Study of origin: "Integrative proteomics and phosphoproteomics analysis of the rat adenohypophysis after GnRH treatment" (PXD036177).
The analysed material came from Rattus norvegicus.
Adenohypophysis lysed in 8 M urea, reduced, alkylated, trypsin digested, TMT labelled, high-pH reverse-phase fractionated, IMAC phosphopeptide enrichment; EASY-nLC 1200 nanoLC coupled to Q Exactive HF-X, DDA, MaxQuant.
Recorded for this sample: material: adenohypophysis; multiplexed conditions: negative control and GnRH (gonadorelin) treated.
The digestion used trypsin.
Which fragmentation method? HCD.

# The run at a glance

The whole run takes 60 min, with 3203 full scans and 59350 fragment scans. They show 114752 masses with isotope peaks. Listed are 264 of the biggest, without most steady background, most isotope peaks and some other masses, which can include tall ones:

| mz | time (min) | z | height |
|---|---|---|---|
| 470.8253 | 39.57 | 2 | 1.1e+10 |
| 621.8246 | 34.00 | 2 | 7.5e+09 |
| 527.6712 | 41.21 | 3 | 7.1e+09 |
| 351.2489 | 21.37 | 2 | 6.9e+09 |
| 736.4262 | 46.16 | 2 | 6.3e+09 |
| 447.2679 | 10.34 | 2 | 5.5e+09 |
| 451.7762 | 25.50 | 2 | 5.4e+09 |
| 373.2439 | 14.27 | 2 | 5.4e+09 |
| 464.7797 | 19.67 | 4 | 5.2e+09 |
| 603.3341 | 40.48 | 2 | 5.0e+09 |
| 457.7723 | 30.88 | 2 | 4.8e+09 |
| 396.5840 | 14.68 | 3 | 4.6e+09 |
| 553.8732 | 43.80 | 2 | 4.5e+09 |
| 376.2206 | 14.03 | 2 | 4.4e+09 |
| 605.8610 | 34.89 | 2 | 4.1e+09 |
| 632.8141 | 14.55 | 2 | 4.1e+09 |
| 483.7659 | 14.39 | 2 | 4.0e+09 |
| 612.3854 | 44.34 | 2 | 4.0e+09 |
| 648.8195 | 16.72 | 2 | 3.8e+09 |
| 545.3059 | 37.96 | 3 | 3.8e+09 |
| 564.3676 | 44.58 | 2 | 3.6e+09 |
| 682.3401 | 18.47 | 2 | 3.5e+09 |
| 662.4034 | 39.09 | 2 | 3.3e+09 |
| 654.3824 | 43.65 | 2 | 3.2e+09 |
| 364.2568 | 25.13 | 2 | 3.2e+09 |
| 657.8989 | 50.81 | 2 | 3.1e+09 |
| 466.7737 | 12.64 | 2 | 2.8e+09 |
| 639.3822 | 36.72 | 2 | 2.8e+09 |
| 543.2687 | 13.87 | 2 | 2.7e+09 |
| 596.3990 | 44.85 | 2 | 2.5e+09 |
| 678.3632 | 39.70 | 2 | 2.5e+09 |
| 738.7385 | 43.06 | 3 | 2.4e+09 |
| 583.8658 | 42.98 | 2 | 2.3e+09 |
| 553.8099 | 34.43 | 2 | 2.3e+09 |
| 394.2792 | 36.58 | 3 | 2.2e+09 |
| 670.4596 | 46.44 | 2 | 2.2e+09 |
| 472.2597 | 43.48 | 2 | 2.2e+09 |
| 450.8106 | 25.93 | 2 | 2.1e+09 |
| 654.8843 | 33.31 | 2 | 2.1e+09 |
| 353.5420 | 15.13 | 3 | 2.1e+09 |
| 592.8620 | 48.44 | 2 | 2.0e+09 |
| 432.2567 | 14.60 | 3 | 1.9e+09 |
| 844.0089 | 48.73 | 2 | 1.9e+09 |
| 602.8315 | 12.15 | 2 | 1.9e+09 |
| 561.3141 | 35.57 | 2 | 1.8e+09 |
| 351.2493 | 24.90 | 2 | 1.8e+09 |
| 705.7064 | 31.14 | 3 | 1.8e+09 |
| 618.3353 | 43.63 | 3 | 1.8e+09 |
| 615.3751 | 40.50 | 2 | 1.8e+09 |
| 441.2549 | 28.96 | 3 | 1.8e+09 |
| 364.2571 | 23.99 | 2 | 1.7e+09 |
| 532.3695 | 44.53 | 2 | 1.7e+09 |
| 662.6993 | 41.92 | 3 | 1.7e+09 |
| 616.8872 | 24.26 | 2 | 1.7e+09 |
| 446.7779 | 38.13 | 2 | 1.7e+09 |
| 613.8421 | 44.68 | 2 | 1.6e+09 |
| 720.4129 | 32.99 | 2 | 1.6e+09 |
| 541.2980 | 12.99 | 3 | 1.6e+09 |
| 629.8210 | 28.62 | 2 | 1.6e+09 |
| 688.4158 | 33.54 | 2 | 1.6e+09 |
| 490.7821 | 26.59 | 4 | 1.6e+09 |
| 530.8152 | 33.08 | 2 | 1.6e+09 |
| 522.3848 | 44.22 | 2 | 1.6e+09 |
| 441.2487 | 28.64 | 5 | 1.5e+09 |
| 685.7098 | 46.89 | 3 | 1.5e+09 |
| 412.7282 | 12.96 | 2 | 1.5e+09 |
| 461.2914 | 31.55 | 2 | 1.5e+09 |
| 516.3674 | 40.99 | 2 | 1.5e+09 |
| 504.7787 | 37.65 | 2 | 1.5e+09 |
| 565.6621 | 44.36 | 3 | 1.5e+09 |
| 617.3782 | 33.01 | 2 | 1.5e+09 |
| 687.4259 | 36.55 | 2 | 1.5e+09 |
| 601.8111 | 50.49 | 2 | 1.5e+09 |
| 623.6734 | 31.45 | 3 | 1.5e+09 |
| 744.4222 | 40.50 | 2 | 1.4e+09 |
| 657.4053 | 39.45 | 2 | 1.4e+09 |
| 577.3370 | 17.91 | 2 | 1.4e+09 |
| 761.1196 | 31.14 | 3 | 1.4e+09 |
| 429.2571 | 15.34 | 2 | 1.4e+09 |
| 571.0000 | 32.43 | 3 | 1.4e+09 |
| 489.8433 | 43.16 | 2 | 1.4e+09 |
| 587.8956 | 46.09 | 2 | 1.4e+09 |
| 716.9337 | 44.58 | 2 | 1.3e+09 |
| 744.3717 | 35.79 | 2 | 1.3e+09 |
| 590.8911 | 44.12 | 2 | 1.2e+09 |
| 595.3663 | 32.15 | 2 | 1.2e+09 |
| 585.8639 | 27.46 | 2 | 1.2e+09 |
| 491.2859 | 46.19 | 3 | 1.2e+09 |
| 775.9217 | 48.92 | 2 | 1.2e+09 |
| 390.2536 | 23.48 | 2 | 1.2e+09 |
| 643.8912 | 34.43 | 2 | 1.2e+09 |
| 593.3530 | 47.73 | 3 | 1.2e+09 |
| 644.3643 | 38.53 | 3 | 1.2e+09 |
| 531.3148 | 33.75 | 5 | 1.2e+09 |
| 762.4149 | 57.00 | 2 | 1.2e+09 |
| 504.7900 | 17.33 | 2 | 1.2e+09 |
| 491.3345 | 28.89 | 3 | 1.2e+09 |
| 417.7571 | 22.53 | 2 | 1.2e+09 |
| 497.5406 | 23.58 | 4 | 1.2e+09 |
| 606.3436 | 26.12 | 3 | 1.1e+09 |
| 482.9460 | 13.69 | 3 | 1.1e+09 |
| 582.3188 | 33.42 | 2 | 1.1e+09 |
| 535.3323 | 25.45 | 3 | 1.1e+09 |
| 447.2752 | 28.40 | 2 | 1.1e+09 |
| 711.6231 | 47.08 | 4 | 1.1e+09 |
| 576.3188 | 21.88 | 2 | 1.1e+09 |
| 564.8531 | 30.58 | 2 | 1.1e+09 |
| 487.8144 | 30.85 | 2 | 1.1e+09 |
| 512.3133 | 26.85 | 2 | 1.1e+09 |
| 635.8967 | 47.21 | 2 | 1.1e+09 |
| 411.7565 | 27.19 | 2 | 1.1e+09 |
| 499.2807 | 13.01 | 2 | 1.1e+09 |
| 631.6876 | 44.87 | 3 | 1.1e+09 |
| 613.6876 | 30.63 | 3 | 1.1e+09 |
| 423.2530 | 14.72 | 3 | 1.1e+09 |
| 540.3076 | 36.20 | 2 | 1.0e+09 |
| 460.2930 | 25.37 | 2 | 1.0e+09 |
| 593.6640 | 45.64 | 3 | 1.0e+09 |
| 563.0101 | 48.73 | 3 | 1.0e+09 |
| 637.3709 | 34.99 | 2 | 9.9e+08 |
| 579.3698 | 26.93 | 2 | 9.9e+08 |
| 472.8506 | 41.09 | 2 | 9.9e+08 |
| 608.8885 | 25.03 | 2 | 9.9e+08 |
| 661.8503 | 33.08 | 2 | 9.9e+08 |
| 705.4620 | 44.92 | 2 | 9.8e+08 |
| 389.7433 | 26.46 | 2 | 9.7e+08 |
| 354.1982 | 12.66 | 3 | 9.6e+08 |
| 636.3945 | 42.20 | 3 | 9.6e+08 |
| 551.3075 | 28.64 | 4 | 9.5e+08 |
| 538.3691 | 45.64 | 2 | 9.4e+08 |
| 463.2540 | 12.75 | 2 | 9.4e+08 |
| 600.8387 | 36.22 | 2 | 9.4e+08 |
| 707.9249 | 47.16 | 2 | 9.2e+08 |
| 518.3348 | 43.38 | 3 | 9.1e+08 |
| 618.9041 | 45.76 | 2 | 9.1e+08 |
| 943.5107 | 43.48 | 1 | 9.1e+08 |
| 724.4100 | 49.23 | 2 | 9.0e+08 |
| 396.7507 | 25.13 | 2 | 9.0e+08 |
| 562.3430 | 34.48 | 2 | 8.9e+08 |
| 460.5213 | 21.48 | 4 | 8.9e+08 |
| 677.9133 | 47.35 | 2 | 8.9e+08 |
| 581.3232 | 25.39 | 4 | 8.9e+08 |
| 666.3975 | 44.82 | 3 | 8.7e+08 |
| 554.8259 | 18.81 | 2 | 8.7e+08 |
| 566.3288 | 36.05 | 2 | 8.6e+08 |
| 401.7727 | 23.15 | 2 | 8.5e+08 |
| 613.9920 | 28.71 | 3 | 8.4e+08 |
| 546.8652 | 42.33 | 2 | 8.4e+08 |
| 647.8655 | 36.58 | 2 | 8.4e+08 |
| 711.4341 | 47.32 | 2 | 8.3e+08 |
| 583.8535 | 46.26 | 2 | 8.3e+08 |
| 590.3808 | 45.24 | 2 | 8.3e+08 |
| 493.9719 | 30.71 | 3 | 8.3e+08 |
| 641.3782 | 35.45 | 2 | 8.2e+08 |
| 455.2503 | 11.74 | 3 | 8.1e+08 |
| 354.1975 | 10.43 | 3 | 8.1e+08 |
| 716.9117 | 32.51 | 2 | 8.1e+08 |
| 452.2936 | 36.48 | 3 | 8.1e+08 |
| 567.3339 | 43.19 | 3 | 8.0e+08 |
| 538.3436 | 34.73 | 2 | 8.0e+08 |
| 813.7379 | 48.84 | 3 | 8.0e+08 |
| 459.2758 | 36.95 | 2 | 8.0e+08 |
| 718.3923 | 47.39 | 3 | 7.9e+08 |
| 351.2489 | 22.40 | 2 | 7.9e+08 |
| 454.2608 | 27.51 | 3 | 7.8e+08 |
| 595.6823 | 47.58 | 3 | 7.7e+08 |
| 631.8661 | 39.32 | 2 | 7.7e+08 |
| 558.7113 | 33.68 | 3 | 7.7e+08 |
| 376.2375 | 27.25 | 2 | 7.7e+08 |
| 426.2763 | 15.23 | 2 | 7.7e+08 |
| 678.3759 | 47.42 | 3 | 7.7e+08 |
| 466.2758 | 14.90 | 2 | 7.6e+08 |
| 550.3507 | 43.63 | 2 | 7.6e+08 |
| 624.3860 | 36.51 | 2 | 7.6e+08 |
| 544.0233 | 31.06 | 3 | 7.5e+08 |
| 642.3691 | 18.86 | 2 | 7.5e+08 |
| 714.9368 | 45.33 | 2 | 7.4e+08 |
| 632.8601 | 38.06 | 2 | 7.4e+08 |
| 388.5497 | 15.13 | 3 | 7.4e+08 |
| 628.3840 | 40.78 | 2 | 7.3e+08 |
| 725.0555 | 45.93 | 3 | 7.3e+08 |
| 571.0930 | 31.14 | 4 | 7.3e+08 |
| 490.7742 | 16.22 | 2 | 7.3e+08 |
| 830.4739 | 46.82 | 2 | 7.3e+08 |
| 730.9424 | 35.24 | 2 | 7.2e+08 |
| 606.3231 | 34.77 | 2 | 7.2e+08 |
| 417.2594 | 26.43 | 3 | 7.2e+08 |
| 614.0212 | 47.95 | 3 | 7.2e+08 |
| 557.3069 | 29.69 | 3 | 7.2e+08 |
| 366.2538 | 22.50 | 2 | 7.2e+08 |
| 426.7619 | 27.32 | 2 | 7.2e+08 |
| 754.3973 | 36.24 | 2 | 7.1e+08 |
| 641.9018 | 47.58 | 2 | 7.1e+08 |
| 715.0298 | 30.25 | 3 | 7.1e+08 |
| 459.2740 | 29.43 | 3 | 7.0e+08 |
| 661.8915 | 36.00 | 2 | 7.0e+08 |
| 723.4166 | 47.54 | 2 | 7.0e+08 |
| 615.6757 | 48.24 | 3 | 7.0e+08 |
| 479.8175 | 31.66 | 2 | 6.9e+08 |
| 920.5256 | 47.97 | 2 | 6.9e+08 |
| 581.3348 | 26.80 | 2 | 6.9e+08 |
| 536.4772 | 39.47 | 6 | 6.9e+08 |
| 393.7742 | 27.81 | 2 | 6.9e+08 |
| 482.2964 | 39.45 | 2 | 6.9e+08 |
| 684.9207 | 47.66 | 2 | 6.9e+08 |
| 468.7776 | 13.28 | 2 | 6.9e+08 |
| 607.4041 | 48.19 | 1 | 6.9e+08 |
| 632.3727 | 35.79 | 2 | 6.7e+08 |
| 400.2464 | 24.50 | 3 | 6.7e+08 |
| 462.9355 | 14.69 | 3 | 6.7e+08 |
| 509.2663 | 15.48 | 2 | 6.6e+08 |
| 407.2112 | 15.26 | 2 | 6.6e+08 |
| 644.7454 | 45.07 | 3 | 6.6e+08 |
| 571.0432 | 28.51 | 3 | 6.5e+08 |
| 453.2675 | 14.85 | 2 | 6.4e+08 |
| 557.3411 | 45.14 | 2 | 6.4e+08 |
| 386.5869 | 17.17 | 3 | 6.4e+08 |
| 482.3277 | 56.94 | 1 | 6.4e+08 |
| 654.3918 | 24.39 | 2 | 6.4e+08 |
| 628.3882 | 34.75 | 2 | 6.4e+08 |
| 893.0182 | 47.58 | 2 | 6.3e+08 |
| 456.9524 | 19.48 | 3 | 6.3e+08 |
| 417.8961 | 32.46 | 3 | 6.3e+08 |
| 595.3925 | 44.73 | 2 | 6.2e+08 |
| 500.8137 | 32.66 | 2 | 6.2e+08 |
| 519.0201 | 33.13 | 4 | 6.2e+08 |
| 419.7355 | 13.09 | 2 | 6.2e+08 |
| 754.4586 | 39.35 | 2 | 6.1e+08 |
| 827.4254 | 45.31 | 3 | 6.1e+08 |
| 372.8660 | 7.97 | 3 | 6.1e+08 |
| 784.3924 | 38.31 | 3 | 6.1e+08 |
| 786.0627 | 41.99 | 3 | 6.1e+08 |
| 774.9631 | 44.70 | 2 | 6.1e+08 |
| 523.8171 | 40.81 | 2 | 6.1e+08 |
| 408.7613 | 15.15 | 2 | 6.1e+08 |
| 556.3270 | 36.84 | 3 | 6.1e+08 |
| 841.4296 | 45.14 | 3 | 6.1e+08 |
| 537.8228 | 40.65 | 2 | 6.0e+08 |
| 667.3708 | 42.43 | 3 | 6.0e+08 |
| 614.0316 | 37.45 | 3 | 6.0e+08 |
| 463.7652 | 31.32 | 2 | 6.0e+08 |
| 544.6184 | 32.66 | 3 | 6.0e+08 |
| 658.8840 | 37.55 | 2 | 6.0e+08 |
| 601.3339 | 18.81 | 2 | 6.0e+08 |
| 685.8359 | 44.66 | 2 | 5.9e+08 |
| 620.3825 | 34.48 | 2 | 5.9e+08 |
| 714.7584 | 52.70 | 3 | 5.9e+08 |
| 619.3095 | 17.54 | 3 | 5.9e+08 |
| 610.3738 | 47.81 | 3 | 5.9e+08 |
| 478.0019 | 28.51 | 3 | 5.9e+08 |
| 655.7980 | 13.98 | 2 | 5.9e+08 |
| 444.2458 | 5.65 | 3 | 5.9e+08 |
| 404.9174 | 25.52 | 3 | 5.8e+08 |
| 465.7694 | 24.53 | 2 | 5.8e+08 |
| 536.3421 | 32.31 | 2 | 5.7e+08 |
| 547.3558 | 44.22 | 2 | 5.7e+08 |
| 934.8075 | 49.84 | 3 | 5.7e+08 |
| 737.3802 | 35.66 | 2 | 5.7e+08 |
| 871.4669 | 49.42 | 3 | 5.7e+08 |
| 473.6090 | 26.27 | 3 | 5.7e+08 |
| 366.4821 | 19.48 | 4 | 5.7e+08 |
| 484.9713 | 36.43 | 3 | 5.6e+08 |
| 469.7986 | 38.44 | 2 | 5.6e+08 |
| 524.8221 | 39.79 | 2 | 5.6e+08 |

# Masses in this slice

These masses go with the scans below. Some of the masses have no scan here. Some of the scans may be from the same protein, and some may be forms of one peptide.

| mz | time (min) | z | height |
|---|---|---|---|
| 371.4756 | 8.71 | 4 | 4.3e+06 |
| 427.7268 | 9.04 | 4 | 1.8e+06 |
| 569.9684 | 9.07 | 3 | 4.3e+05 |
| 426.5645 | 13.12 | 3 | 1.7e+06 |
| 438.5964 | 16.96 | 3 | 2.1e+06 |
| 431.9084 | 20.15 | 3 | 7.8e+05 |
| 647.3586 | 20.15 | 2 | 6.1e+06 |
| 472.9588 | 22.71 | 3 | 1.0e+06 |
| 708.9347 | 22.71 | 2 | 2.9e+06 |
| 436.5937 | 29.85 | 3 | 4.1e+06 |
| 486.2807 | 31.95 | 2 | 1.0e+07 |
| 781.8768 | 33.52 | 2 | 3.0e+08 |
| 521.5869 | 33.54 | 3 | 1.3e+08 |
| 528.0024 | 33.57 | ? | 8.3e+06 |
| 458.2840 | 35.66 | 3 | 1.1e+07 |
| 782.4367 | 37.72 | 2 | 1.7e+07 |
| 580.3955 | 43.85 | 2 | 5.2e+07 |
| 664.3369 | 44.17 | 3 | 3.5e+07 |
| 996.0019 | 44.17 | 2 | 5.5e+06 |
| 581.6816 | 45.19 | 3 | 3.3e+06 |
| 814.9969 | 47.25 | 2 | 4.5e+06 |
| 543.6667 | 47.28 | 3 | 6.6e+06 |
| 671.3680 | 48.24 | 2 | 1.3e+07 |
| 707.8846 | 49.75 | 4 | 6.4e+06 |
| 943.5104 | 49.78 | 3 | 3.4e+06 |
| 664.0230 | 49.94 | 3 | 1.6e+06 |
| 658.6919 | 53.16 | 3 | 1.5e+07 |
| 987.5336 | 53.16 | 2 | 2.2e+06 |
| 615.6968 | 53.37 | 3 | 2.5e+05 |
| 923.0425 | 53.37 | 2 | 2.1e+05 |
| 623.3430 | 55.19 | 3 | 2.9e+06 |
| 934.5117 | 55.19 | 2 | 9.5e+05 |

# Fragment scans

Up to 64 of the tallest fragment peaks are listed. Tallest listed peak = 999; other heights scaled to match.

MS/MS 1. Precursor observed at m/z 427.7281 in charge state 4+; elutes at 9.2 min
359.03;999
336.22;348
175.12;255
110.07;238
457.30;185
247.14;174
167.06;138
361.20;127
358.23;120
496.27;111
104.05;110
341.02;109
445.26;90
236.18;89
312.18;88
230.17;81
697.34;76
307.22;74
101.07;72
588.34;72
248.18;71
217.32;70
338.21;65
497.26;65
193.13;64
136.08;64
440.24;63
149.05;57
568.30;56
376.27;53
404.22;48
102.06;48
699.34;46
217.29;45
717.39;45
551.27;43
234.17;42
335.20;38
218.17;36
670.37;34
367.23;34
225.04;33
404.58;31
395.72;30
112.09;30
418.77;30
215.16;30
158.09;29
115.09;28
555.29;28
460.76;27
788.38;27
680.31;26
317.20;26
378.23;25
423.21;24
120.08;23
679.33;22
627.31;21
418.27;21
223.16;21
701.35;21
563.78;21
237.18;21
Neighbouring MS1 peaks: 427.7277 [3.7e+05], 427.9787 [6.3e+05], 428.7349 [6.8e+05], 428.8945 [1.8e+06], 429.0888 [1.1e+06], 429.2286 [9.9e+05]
What it could be:
- [+229.1629]-SQPQHLYQGQHR: 0.99
Ion assignments:
mz,ion
175.12,y1+
110.07,imm. H
445.26,b2+
312.18,y2+
230.17,intact tag
101.07,imm. Q
497.26,y4+
136.08,imm. Y
440.24,y3+
404.22,b5++
670.37,b4+
112.09,imm. R-NH3
158.09,y1-NH3+
460.76,b6++
788.38,y6+
317.20,b1+
423.21,y3-NH3+

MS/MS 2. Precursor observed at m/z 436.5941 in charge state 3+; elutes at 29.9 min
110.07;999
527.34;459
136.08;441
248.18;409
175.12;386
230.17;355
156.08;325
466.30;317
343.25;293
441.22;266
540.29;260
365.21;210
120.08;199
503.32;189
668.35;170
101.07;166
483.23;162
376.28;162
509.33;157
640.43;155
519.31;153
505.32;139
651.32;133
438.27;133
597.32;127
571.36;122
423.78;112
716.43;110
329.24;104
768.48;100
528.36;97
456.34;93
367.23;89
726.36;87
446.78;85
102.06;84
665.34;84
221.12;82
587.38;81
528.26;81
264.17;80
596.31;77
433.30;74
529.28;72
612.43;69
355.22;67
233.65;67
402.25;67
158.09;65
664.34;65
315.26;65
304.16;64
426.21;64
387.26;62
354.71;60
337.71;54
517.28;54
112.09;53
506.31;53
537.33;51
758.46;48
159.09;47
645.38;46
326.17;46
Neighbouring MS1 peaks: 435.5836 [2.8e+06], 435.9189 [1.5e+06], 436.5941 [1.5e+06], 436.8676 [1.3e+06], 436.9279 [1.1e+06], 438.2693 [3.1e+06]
What it could be:
- [+229.1629]-LPSLQVHER: 0.99
Ion assignments:
mz,ion
110.07,imm. H
527.34,b3+
175.12,y1+
230.17,intact tag
343.25,b1+
441.22,y3+
540.29,y4+
668.35,y5+
101.07,imm. Q
509.33,b3-H2O+
640.43,b4+
651.32,y5-NH3+
768.48,b5+
102.06,imm. E
221.12,y3++
612.43,a4+
158.09,y1-NH3+
315.26,a1+
304.16,y2+
112.09,imm. R-NH3
326.17,y5-NH3++

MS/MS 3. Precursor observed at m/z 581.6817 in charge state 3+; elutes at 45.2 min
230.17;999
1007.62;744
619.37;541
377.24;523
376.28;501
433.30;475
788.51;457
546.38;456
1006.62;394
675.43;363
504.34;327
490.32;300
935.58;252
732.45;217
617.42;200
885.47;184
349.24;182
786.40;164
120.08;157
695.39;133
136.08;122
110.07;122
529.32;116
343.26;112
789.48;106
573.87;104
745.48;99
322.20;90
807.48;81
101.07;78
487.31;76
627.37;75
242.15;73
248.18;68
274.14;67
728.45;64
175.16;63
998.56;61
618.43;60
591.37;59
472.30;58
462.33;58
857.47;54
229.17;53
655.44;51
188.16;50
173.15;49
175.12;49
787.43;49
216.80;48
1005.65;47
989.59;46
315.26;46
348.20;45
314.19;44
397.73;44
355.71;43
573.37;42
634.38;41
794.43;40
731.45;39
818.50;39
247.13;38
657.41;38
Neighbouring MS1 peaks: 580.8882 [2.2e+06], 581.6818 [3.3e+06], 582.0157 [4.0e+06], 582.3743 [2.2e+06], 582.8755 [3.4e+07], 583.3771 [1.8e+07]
What it could be:
- [+229.1629]-LEGPC[+57.0215]VLQIQK[+229.1629]: 0.99
Ion assignments:
mz,ion
230.17,intact tag
376.28,y1+
504.34,y2+
617.42,y3+
885.47,b6+
786.40,b5+
529.32,b3+
343.26,b1+
745.48,y4+
101.07,imm. Q
487.31,y2-NH3+
728.45,y4-NH3+
998.56,b7+
472.30,b2+
857.47,a6+
315.26,a1+

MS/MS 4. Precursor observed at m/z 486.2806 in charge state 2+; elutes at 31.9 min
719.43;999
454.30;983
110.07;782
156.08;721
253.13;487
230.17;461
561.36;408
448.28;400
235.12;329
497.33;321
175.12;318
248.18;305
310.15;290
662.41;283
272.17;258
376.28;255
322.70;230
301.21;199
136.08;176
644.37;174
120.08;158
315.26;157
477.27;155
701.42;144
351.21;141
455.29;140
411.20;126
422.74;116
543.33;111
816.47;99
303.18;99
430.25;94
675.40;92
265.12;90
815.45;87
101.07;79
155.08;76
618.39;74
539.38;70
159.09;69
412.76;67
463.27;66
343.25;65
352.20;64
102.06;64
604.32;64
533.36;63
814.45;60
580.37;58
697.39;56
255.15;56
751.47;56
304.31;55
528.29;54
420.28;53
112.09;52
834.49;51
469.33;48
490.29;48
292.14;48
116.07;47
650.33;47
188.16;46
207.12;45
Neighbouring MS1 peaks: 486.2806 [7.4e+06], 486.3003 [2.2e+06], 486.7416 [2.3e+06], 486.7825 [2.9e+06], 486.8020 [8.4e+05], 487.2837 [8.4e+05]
What it could be:
- [+229.1629]-AFLTGPH: 0.99
Ion assignments:
mz,ion
719.43,b5+
110.07,imm. H
156.08,y1+
253.13,y2+
230.17,intact tag
561.36,b3+
448.28,b2+
235.12,y2-H2O+
310.15,y3+
662.41,b4+
301.21,b1+
120.08,imm. F
477.27,p-H2O++
701.42,b5-H2O+
411.20,y4+
155.08,int(GP)
533.36,a3+
420.28,a2+
292.14,y3-H2O+

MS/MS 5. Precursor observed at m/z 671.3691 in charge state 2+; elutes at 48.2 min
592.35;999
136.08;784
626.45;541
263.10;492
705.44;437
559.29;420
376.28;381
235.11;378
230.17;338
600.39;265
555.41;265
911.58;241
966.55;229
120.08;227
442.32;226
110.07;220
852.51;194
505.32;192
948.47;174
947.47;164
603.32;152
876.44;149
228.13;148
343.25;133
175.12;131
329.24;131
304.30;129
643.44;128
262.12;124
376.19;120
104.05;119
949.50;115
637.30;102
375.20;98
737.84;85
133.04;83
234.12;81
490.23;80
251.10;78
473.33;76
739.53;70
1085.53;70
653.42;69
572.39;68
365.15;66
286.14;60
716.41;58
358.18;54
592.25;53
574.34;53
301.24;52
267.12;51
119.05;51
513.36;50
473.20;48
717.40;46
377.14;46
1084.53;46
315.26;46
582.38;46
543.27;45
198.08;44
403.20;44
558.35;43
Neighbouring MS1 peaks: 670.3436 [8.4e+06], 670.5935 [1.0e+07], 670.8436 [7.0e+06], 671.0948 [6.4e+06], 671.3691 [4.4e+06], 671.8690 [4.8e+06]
What it could be:
- DFINFISEK[+229.1629]: 0.99
Ion assignments:
mz,ion
592.35,y3+
263.10,b2+
705.44,y4+
376.28,y1+
235.11,a2+
230.17,intact tag
966.55,y6+
120.08,imm. F
852.51,y5+
505.32,y2+
376.19,b3+
637.30,b5+
375.20,int(FIN)
490.23,b4+
358.18,b3-H2O+
574.34,y3-H2O+
473.20,b4-NH3+

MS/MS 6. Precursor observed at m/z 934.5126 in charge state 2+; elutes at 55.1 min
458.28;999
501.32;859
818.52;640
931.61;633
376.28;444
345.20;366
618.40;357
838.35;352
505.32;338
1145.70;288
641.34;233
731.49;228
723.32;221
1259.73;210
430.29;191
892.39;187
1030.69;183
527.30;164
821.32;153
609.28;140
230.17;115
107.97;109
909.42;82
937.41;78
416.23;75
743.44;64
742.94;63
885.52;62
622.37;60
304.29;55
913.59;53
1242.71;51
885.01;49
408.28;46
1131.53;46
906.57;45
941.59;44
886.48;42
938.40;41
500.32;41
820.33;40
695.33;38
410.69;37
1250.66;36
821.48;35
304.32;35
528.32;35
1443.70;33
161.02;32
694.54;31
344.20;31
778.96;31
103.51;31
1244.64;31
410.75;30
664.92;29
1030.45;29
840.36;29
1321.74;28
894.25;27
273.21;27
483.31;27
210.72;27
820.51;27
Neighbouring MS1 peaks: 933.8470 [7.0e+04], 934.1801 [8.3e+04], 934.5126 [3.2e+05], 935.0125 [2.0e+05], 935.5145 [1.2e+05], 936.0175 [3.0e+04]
What it could be:
- [+229.1629]-DIC[+47.9847]NDVLSLLEK[+229.1629]: 0.90
Ion assignments:
mz,ion
458.28,b2+
818.52,y5+
931.61,y6+
376.28,y1+
345.20,b1+
618.40,y3+
838.35,b5+
505.32,y2+
1145.70,y8+
731.49,y4+
723.32,b4+
1259.73,y9+
430.29,a2+
821.32,b5-NH3+
609.28,b3+
230.17,intact tag
909.42,a6+
937.41,b6+
913.59,y6-H2O+
1242.71,y9-NH3+
820.33,b5-H2O+
695.33,a4+

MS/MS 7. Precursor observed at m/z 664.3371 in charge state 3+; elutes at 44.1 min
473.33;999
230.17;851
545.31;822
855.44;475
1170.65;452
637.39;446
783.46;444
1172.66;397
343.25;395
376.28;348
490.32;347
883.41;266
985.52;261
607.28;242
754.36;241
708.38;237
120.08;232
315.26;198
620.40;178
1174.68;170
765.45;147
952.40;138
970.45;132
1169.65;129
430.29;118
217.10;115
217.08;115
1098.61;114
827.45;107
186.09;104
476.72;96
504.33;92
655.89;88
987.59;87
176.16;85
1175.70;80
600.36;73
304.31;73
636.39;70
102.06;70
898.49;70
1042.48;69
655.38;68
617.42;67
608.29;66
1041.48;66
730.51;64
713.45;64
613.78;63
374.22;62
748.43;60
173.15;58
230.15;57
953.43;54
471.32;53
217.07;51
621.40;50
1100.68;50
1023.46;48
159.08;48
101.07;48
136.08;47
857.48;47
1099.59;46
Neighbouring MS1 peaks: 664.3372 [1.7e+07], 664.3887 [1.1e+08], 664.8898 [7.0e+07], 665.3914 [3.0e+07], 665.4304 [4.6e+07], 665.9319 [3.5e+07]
What it could be:
- [+229.1629]-DFDFESANAQFNK[+229.1629]: 0.99
Ion assignments:
mz,ion
230.17,intact tag
637.39,y3+
376.28,y1+
490.32,y2+
883.41,b5+
754.36,b4+
120.08,imm. F
765.45,y4+
970.45,b6+
102.06,imm. E
1042.48,b7+ M+1
1041.48,b7+
748.43,y4-NH3+
1023.46,b7-H2O+
101.07,imm. Q

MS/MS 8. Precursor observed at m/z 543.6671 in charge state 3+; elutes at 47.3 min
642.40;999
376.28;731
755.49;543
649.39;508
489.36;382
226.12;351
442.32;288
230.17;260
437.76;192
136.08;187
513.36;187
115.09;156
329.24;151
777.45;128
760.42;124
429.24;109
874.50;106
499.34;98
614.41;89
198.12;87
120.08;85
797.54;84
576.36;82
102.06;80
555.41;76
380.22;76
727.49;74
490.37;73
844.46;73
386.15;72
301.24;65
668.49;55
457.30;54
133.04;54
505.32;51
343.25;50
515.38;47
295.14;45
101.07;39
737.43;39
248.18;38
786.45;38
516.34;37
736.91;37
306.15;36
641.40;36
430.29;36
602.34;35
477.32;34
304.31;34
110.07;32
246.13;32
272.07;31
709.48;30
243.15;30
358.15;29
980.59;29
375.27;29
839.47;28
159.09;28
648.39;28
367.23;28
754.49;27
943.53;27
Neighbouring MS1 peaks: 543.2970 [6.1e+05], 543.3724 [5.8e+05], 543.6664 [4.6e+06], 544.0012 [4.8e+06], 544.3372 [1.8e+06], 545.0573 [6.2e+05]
What it could be:
- [+229.1629]-VLAELPQC[+57.0215]LK[+229.1629]: 0.99
Ion assignments:
mz,ion
642.40,b4+
376.28,y1+
755.49,b5+
649.39,y3+
489.36,y2+
226.12,int(PQ)
442.32,b2+
230.17,intact tag
437.76,y5++
513.36,b3+
329.24,b1+
777.45,y4+
760.42,y4-NH3+
429.24,y5-NH3++
874.50,y5+
614.41,a4+
198.12,int(PQ-CO)
102.06,imm. E
727.49,a5+
386.15,int(PQC[+57.0215])
301.24,a1+
133.04,imm. C(cam)
101.07,imm. Q

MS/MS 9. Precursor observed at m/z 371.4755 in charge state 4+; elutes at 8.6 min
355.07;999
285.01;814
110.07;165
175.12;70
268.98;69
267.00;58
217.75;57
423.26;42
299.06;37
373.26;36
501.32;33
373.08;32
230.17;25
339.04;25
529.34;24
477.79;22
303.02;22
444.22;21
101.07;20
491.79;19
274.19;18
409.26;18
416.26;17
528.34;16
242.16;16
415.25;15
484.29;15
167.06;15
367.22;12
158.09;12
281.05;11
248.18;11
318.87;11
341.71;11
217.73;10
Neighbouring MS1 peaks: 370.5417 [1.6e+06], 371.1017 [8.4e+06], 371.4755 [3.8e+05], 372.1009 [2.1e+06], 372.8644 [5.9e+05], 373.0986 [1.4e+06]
What it could be:
- [+229.1629]-EK[+229.1629]EHQVVR: 0.99
Ion assignments:
mz,ion
110.07,imm. H
175.12,y1+
423.26,b3++
373.26,y3+
501.32,y4+
230.17,intact tag
101.07,imm. Q
491.79,b4++
274.19,y2+
484.29,y4-NH3+
367.22,p-NH3++++
158.09,y1-NH3+

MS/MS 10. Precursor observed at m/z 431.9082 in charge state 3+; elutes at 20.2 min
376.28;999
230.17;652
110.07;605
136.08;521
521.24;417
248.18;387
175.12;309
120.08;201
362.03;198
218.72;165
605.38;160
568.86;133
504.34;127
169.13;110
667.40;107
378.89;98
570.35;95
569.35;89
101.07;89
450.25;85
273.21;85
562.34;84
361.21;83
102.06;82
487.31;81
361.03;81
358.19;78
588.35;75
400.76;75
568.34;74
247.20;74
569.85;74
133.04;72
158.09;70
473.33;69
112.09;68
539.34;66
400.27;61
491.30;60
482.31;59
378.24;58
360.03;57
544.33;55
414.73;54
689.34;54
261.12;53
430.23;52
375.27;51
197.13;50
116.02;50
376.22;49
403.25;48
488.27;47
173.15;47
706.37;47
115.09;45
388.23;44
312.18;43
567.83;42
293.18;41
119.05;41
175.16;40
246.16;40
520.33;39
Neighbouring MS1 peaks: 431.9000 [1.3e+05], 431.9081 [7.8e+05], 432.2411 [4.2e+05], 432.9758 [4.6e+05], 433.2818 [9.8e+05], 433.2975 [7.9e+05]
What it could be:
- [+229.1629]-MC[+57.0215]PATQK[+229.1629]: 0.98
Ion assignments:
mz,ion
376.28,y1+
230.17,intact tag
521.24,b2+
605.38,y3+
504.34,y2+
101.07,imm. Q
361.21,b1+
487.31,y2-NH3+
588.35,y3-NH3+
133.04,imm. C(cam)
378.24,y5-H2O++
689.34,b4+

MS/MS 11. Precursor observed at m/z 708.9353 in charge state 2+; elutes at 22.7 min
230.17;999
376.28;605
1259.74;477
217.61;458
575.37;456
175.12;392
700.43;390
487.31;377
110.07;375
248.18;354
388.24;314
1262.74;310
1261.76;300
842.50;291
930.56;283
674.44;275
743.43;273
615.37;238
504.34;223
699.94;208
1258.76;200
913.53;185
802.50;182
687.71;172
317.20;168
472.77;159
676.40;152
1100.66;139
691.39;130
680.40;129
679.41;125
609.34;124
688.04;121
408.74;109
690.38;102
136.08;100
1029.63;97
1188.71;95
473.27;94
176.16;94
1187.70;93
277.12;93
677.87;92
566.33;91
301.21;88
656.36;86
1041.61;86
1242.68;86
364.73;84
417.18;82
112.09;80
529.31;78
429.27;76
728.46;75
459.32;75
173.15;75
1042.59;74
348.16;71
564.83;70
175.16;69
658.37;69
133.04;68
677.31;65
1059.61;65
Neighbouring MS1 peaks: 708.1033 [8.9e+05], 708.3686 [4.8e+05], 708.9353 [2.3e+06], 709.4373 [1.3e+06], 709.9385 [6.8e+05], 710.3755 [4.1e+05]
What it could be:
- [+229.1629]-SAVQQVAQK[+229.1629]: 0.99
Ion assignments:
mz,ion
230.17,intact tag
376.28,y1+
575.37,y3+
700.43,p-NH3++
487.31,b3+
388.24,b2+
842.50,b6+
930.56,y6+
674.44,y4+
743.43,b5+
615.37,b4+
504.34,y2+
913.53,b7+
802.50,y5+
317.20,b1+
1100.66,y8+
1029.63,y7+
1041.61,b8+
459.32,a3+

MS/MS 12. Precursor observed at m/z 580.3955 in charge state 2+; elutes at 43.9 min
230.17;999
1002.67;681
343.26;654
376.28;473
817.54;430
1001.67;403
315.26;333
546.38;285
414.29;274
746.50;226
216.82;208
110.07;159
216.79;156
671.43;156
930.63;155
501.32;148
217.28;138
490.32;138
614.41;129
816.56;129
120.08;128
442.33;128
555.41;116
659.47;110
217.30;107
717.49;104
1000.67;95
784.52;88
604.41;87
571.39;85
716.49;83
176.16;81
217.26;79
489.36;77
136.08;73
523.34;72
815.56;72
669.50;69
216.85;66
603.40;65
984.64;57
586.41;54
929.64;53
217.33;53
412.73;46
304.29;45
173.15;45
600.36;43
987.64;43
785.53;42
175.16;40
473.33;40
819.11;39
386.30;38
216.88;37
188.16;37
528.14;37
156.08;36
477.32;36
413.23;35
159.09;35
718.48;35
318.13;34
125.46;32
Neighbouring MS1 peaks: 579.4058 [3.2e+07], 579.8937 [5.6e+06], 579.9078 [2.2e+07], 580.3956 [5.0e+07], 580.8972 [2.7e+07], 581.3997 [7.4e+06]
What it could be:
- [+229.1629]-LASIGIK[+229.1629]: 0.60
- [+229.1629]-LASLGLK[+229.1629]: 0.30
- [+229.1629]-LASLGIK[+229.1629]: 0.05
Ion assignments (first sequence):
mz,ion
230.17,intact tag
343.26,b1+
376.28,y1+
817.54,y6+
315.26,a1+
546.38,y3+
414.29,b2+
746.50,y5+
671.43,b5+
501.32,b3+
614.41,b4+
659.47,y4+
784.52,b6+
571.39,p-H2O++
489.36,y2+
586.41,a4+
473.33,a3+
386.30,a2+

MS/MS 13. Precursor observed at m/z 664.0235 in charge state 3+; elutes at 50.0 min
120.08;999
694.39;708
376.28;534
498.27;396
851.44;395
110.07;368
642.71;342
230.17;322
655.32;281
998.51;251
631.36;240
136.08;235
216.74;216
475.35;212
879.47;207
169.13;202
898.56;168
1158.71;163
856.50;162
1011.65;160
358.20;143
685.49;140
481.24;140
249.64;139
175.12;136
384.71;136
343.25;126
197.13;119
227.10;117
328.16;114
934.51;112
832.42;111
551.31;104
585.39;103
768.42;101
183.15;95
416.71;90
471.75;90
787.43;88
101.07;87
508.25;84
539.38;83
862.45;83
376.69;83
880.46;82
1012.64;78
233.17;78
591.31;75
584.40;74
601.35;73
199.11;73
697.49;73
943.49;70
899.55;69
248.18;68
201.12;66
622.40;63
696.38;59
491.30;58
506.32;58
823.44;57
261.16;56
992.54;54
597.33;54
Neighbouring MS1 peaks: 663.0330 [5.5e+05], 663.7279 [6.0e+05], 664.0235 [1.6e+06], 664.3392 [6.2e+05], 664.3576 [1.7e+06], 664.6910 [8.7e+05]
What it could be:
- [+229.1629]-MM[+15.9949]FPVFLGQPVPPER: 0.55
- [+229.1629]-M[+15.9949]MFPVFLGQPVPPER: 0.45
Ion assignments (first sequence):
mz,ion
120.08,imm. F
694.39,y6+
498.27,y4+
851.44,b5+
230.17,intact tag
655.32,b3+
998.51,b6+
879.47,y8+
481.24,y4-NH3+
249.64,y4++
175.12,y1+
934.51,b6-CH4SO+
101.07,imm. Q
508.25,b2+
862.45,y8-NH3+
591.31,b3-CH4SO+
823.44,a5+
992.54,y9+
597.33,y5+

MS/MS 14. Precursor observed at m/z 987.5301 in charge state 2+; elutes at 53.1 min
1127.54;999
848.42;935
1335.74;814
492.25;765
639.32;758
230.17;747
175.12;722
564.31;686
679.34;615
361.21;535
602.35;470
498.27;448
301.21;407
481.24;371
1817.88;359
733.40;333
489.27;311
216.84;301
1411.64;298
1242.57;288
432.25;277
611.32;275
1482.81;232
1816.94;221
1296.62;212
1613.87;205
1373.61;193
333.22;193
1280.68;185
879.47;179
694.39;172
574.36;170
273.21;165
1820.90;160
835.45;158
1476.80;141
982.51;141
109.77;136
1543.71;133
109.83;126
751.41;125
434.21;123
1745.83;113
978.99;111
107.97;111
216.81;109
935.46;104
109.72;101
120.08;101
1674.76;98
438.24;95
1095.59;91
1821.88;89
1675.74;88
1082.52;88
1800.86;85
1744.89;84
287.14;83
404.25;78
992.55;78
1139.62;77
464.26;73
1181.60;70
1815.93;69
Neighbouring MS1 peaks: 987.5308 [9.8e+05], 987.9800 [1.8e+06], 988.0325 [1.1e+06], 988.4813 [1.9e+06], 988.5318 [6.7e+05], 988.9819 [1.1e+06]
What it could be:
- [+229.1629]-MMFPVFLGQPVPPER: 0.99
Ion assignments:
mz,ion
1335.74,y12+
492.25,b2+
639.32,b3+
230.17,intact tag
175.12,y1+
361.21,b1+
498.27,y4+
481.24,y4-NH3+
733.40,y13-NH3++
611.32,a3+
1482.81,y13+
333.22,a1+
1280.68,b9+
879.47,y8+
694.39,y6+
835.45,b5+
1476.80,b11+
982.51,b6+
120.08,imm. F
1095.59,b7+
287.14,y2-NH3+
992.55,y9+
1139.62,y10+
464.26,a2+

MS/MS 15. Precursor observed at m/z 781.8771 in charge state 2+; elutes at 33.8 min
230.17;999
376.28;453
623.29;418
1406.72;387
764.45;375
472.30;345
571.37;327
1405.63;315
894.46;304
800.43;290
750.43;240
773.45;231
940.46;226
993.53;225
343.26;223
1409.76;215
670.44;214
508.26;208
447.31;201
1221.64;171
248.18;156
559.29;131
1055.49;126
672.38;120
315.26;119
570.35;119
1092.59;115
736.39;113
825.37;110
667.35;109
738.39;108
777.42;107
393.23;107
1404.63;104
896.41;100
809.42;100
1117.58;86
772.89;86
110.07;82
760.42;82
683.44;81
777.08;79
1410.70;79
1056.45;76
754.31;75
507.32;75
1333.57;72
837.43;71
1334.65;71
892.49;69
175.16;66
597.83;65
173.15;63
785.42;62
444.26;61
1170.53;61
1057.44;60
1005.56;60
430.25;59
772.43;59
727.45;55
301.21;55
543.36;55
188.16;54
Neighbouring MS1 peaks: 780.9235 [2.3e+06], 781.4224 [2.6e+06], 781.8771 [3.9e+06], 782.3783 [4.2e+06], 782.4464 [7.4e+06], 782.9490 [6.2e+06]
What it could be:
- [+229.1629]-YDDMAAC[+57.0215]MK[+229.1629]: 0.99
Ion assignments:
mz,ion
230.17,intact tag
376.28,y1+
623.29,b3+
940.46,y6+
508.26,b2+
1055.49,y7+
825.37,b5+
667.35,y3+
738.39,y4+
393.23,b1+
896.41,b6+
809.42,y5+
1056.45,b7+
507.32,y2+
1170.53,y8+

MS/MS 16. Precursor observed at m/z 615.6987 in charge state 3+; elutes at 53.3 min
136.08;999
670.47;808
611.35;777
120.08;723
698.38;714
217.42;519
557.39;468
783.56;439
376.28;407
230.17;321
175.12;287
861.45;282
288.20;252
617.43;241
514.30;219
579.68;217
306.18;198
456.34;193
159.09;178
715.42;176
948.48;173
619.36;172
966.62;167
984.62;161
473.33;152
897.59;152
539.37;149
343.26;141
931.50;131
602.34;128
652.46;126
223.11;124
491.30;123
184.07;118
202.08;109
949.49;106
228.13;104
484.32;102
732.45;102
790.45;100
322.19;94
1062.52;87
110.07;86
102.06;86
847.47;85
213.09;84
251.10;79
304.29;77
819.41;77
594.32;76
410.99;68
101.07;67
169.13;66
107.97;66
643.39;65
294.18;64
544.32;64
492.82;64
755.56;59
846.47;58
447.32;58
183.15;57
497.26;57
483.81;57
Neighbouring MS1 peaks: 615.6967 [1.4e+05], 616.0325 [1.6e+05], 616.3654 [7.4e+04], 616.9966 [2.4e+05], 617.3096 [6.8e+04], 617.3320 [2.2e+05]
What it could be:
- [+229.1629]-LLTLLNSYSPPELR: 0.99
Ion assignments:
mz,ion
136.08,imm. Y
670.47,b4+
611.35,y5+
698.38,y6+
557.39,b3+
783.56,b5+
230.17,intact tag
175.12,y1+
861.45,y7+
288.20,y2+
514.30,y4+
306.18,y5++
456.34,b2+
948.48,y8+
966.62,b7-H2O+
984.62,b7+
897.59,b6+
539.37,b3-H2O+
343.26,b1+
652.46,b4-H2O+
223.11,int(SY-CO)
184.07,int(NS-H2O)
202.08,int(NS)
228.13,int(LN)
1062.52,y9+
102.06,imm. E
251.10,int(SY)
594.32,y5-NH3+
755.56,a5+

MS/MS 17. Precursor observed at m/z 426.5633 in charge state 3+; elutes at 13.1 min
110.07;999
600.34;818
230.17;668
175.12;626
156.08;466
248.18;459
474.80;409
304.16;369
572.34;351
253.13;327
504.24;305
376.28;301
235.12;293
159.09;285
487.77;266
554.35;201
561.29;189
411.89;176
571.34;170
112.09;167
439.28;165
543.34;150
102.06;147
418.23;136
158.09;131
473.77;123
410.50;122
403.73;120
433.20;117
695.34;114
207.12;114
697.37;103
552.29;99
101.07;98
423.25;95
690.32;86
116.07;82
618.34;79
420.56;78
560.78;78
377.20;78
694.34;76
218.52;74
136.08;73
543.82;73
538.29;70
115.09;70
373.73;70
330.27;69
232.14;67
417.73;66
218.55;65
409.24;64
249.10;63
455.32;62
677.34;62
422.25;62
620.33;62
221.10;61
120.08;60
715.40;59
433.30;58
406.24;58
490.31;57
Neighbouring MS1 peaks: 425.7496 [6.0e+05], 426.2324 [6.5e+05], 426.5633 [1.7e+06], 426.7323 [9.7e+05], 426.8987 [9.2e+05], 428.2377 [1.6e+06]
What it could be:
- [+229.1629]-RTTWAEER: 0.90
Ion assignments:
mz,ion
230.17,intact tag
175.12,y1+
304.16,y2+
504.24,y4+
159.09,imm. W
487.77,b6++
571.34,b3-NH3+
112.09,imm. R-NH3
102.06,imm. E
158.09,y1-NH3+
433.20,y3+
552.29,b7++
423.25,b5++
690.32,y5+
420.56,p-H2O+++

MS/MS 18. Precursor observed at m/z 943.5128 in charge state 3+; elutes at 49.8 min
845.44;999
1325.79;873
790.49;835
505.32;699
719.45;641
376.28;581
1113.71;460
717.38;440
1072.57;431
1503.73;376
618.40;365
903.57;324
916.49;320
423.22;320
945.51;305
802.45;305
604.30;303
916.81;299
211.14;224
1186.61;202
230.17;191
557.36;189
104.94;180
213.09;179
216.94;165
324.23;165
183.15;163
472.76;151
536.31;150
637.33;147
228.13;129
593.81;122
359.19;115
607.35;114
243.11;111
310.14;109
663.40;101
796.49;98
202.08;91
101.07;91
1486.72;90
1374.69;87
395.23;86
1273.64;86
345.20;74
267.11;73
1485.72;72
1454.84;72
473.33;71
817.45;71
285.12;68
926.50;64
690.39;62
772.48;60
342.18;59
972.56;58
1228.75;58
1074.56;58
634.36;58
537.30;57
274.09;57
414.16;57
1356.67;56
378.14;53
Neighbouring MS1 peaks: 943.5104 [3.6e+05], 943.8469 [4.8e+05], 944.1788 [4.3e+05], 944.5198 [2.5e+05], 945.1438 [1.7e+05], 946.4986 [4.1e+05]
What it could be:
- [+229.1629]-DQMLQVQNSTEPDPLLATLEK[+229.1629]: 0.99
Ion assignments:
mz,ion
845.44,b5+
1325.79,y10+
790.49,y5+
505.32,y2+
719.45,y4+
376.28,y1+
1113.71,y8+
717.38,b4+
1072.57,b7+
1503.73,b11+
618.40,y3+
903.57,y6+
423.22,int(PDPL)
604.30,b3+
211.14,int(PL)
1186.61,b8+
230.17,intact tag
557.36,y8++
213.09,int(PD)
324.23,int(PLL)
183.15,int(PL-CO)
536.31,int(PDPLL)
228.13,int(QV)
607.35,int(PDPLLA)
243.11,int(QN)
310.14,int(PDP)
663.40,y10++
202.08,int(NS)
101.07,imm. Q
1486.72,b11-NH3+
1374.69,b10+
1273.64,b9+
345.20,b1+
1485.72,b11-H2O+
1454.84,y11+
817.45,a5+
926.50,b6-H2O+
772.48,y5-H2O+
342.18,int(VQN)
1356.67,b10-H2O+

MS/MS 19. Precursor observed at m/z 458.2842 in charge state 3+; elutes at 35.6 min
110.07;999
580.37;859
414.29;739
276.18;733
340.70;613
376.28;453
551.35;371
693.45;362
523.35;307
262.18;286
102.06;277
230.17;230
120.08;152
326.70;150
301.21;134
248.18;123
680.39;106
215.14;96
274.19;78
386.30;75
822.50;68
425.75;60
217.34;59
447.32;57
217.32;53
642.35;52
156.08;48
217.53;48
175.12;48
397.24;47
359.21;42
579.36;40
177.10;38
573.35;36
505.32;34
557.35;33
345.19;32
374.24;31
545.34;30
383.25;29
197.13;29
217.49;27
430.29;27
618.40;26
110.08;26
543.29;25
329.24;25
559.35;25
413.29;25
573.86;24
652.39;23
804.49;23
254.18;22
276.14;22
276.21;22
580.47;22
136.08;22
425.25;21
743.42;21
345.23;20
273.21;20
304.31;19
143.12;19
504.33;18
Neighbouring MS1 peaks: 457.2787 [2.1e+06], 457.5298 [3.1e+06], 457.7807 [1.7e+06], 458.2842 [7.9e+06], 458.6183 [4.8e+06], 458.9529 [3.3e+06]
What it could be:
- [+229.1629]-ALHELGFK[+229.1629]: 0.99
Ion assignments:
mz,ion
110.07,imm. H
580.37,y3+
414.29,b2+
276.18,b3++
340.70,b4++
376.28,y1+
551.35,b3+
693.45,y4+
523.35,y2+
102.06,imm. E
230.17,intact tag
120.08,imm. F
301.21,b1+
680.39,b4+
386.30,a2+
425.75,b6++
397.24,b5++
652.39,a4+
804.49,y5-H2O+
273.21,a1+

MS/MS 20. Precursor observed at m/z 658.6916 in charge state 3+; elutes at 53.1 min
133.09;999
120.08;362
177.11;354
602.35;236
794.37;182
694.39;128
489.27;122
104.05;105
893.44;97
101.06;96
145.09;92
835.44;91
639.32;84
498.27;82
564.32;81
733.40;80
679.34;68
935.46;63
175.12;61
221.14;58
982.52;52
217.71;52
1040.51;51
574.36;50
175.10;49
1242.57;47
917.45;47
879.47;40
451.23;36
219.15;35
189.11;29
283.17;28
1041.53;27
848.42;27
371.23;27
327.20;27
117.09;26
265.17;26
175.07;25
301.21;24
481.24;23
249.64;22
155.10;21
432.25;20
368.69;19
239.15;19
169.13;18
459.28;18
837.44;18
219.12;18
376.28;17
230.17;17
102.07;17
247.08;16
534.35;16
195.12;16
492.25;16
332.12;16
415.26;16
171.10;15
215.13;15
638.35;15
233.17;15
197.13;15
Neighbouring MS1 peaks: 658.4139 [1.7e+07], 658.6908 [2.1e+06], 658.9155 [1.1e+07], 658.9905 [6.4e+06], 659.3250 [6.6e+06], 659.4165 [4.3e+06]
Same neutral mass as scan 14, in a different charge state and at about the same time. Shared peaks include that scan's b2+, b3+, b5+, b6+, y1+, y4+, y6+ and y8+.
What it could be:
- [+229.1629]-MMFPVFLGQPVPPER: 0.99
Ion assignments:
mz,ion
120.08,imm. F
694.39,y6+
104.05,imm. M
835.44,b5+
639.32,b3+
498.27,y4+
733.40,y13-NH3++
175.12,y1+
982.52,b6+
879.47,y8+
481.24,y4-NH3+
249.64,y4++
230.17,intact tag
492.25,b2+

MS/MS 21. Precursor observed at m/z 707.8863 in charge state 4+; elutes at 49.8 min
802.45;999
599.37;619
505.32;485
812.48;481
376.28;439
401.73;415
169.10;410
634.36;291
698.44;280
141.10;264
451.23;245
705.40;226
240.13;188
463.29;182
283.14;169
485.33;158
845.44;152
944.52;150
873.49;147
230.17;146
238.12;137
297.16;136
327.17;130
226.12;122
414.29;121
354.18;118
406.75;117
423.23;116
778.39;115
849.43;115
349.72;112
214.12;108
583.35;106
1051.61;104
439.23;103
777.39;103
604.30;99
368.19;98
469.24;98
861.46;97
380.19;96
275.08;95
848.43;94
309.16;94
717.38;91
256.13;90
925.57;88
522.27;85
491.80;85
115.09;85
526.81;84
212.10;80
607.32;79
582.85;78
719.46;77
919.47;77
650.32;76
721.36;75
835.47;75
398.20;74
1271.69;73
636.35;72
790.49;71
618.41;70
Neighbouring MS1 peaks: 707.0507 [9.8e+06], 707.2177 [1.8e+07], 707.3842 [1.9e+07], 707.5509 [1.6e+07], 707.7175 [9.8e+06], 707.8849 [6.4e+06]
Same neutral mass as scan 18, at another charge and at about the same time. The peaks in common include scan 18's b3+, b4+, b5+, y1+, y2+, y3+, y4+ and y5+.
What it could be:
- [+229.1629]-DQMLQVQNSTEPDPLLATLEK[+229.1629]: 0.90
Ion assignments:
mz,ion
505.32,y2+
376.28,y1+
845.44,b5+
944.52,b6+
230.17,intact tag
604.30,b3+
717.38,b4+
719.46,y4+
790.49,y5+
618.41,y3+

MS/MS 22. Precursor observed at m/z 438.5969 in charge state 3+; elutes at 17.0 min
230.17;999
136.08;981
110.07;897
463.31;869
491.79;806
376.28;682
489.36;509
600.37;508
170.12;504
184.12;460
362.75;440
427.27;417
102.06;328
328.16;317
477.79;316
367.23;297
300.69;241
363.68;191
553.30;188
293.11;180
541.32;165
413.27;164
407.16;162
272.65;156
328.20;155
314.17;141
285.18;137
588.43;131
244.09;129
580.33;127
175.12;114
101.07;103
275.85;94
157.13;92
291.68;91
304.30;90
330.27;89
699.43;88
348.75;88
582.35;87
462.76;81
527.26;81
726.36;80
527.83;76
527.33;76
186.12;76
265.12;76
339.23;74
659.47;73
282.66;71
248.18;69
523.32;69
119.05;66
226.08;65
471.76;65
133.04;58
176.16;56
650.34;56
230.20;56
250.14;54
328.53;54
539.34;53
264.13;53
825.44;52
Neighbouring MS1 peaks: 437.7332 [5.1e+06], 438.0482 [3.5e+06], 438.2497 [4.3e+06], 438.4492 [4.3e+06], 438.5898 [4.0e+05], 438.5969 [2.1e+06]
What it could be:
- [+229.1629]-HC[+57.0215]QAVLK[+229.1629]: 0.99
Ion assignments:
mz,ion
230.17,intact tag
110.07,imm. H
376.28,y1+
489.36,y2+
184.12,b1++
328.16,b3++
367.23,b1+
363.68,b4++
588.43,y3+
101.07,imm. Q
527.26,b2+
726.36,b4+
339.23,a1+
659.47,y4+
133.04,imm. C(cam)
264.13,b2++

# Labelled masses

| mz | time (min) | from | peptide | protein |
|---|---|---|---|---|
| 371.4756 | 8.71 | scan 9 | [+229.1629]-EK[+229.1629]EHQVVR | Pnn |
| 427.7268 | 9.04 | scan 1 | [+229.1629]-SQPQHLYQGQHR | Tdrd3 |
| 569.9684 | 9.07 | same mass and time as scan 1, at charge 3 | [+229.1629]-SQPQHLYQGQHR | Tdrd3 |
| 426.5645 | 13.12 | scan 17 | [+229.1629]-RTTWAEER | Lsm14b |
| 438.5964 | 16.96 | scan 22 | [+229.1629]-HC[+57.0215]QAVLK[+229.1629] | Zbtb11 |
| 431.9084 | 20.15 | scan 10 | [+229.1629]-MC[+57.0215]PATQK[+229.1629] | Pnn |
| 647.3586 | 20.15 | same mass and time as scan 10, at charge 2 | [+229.1629]-MC[+57.0215]PATQK[+229.1629] | Pnn |
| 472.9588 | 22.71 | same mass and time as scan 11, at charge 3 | [+229.1629]-SAVQQVAQK[+229.1629] | Zbtb11 |
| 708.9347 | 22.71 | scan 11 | [+229.1629]-SAVQQVAQK[+229.1629] | Zbtb11 |
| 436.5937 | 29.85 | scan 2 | [+229.1629]-LPSLQVHER | Zfp619l1 |
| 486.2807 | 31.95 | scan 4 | [+229.1629]-AFLTGPH | Gstt3 |
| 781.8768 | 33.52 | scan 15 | [+229.1629]-YDDMAAC[+57.0215]MK[+229.1629] | Ywhaz |
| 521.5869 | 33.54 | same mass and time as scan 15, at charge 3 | [+229.1629]-YDDMAAC[+57.0215]MK[+229.1629] | Ywhaz |
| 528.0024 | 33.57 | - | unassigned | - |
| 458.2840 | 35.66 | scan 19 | [+229.1629]-ALHELGFK[+229.1629] | Usp34 |
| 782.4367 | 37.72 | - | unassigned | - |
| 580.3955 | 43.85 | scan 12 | [+229.1629]-LASIGIK[+229.1629] (I or L uncertain) | Zfp619l1 |
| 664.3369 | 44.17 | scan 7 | [+229.1629]-DFDFESANAQFNK[+229.1629] | a variant or close relative of Lsm14b |
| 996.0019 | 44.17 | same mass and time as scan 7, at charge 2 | [+229.1629]-DFDFESANAQFNK[+229.1629] | a variant or close relative of Lsm14b |
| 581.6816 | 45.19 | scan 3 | [+229.1629]-LEGPC[+57.0215]VLQIQK[+229.1629] | Tdrd3 |
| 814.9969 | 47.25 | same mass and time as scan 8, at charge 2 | [+229.1629]-VLAELPQC[+57.0215]LK[+229.1629] | Rab34 |
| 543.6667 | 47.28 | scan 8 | [+229.1629]-VLAELPQC[+57.0215]LK[+229.1629] | Rab34 |
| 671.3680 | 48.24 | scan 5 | DFINFISEK[+229.1629] | Tmx1 |
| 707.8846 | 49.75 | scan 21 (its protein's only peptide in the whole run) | [+229.1629]-DQMLQVQNSTEPDPLLATLEK[+229.1629] | Ppp6r3 (rests on one peptide) |
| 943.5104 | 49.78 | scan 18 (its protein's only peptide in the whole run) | [+229.1629]-DQMLQVQNSTEPDPLLATLEK[+229.1629] | Ppp6r3 (rests on one peptide) |
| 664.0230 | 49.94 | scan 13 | [+229.1629]-MM[+15.9949]FPVFLGQPVPPER (site uncertain) | Gstt3 |
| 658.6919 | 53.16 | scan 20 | [+229.1629]-MMFPVFLGQPVPPER | Gstt3 |
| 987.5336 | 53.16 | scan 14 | [+229.1629]-MMFPVFLGQPVPPER | Gstt3 |
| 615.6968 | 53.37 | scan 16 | [+229.1629]-LLTLLNSYSPPELR | Usp34 |
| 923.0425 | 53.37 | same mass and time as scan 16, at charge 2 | [+229.1629]-LLTLLNSYSPPELR | Usp34 |
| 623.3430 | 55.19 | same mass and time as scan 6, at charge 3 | [+229.1629]-DIC[+47.9847]NDVLSLLEK[+229.1629] | Ywhaz |
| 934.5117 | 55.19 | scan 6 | [+229.1629]-DIC[+47.9847]NDVLSLLEK[+229.1629] | Ywhaz |

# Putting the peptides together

- Scans 1 and 3: 2 peptides of Tudor domain-containing protein 3 (Tdrd3, A0A8I6A6B7). These scans cover residues 65-75 and 384-395 of its 732 residues.
- Scans 2 and 12: 2 peptides of Zinc finger protein 619 like 1 (Zfp619l1, A0A8I5Y542). These scans cover residues 86-92 and 825-833 of its 897 residues.
- Scans 4, 13, 14 and 20: 2 peptides of glutathione transferase (Gstt3, A0A8I6GKZ0). These scans cover residues 175-189 and 213-219 of its 298 residues.
- Scans 6 and 15: 2 peptides of 14-3-3 protein zeta/delta (Ywhaz, P63102). These scans cover residues 19-27 and 92-103 of its 245 residues.
- Scans 7 and 17: 2 peptides of LSM family member 14B (Lsm14b, A0A0G2JZY0) or of its close relatives.
- Scans 9 and 10: 2 peptides of Pinin (Pnn, D3ZAY8). These scans cover residues 248-254 and 292-299 of its 729 residues.
- Scans 11 and 22: 2 peptides of Zinc finger and BTB domain-containing protein 11 (Zbtb11, D3ZDP9). These scans cover residues 196-202 and 536-544 of its 1052 residues.
- Scans 16 and 19: 2 peptides of Ubiquitin carboxyl-terminal hydrolase 34 (Usp34, A0A8I5ZVK3). These scans cover residues 1337-1344 and 3075-3088 of its 3583 residues.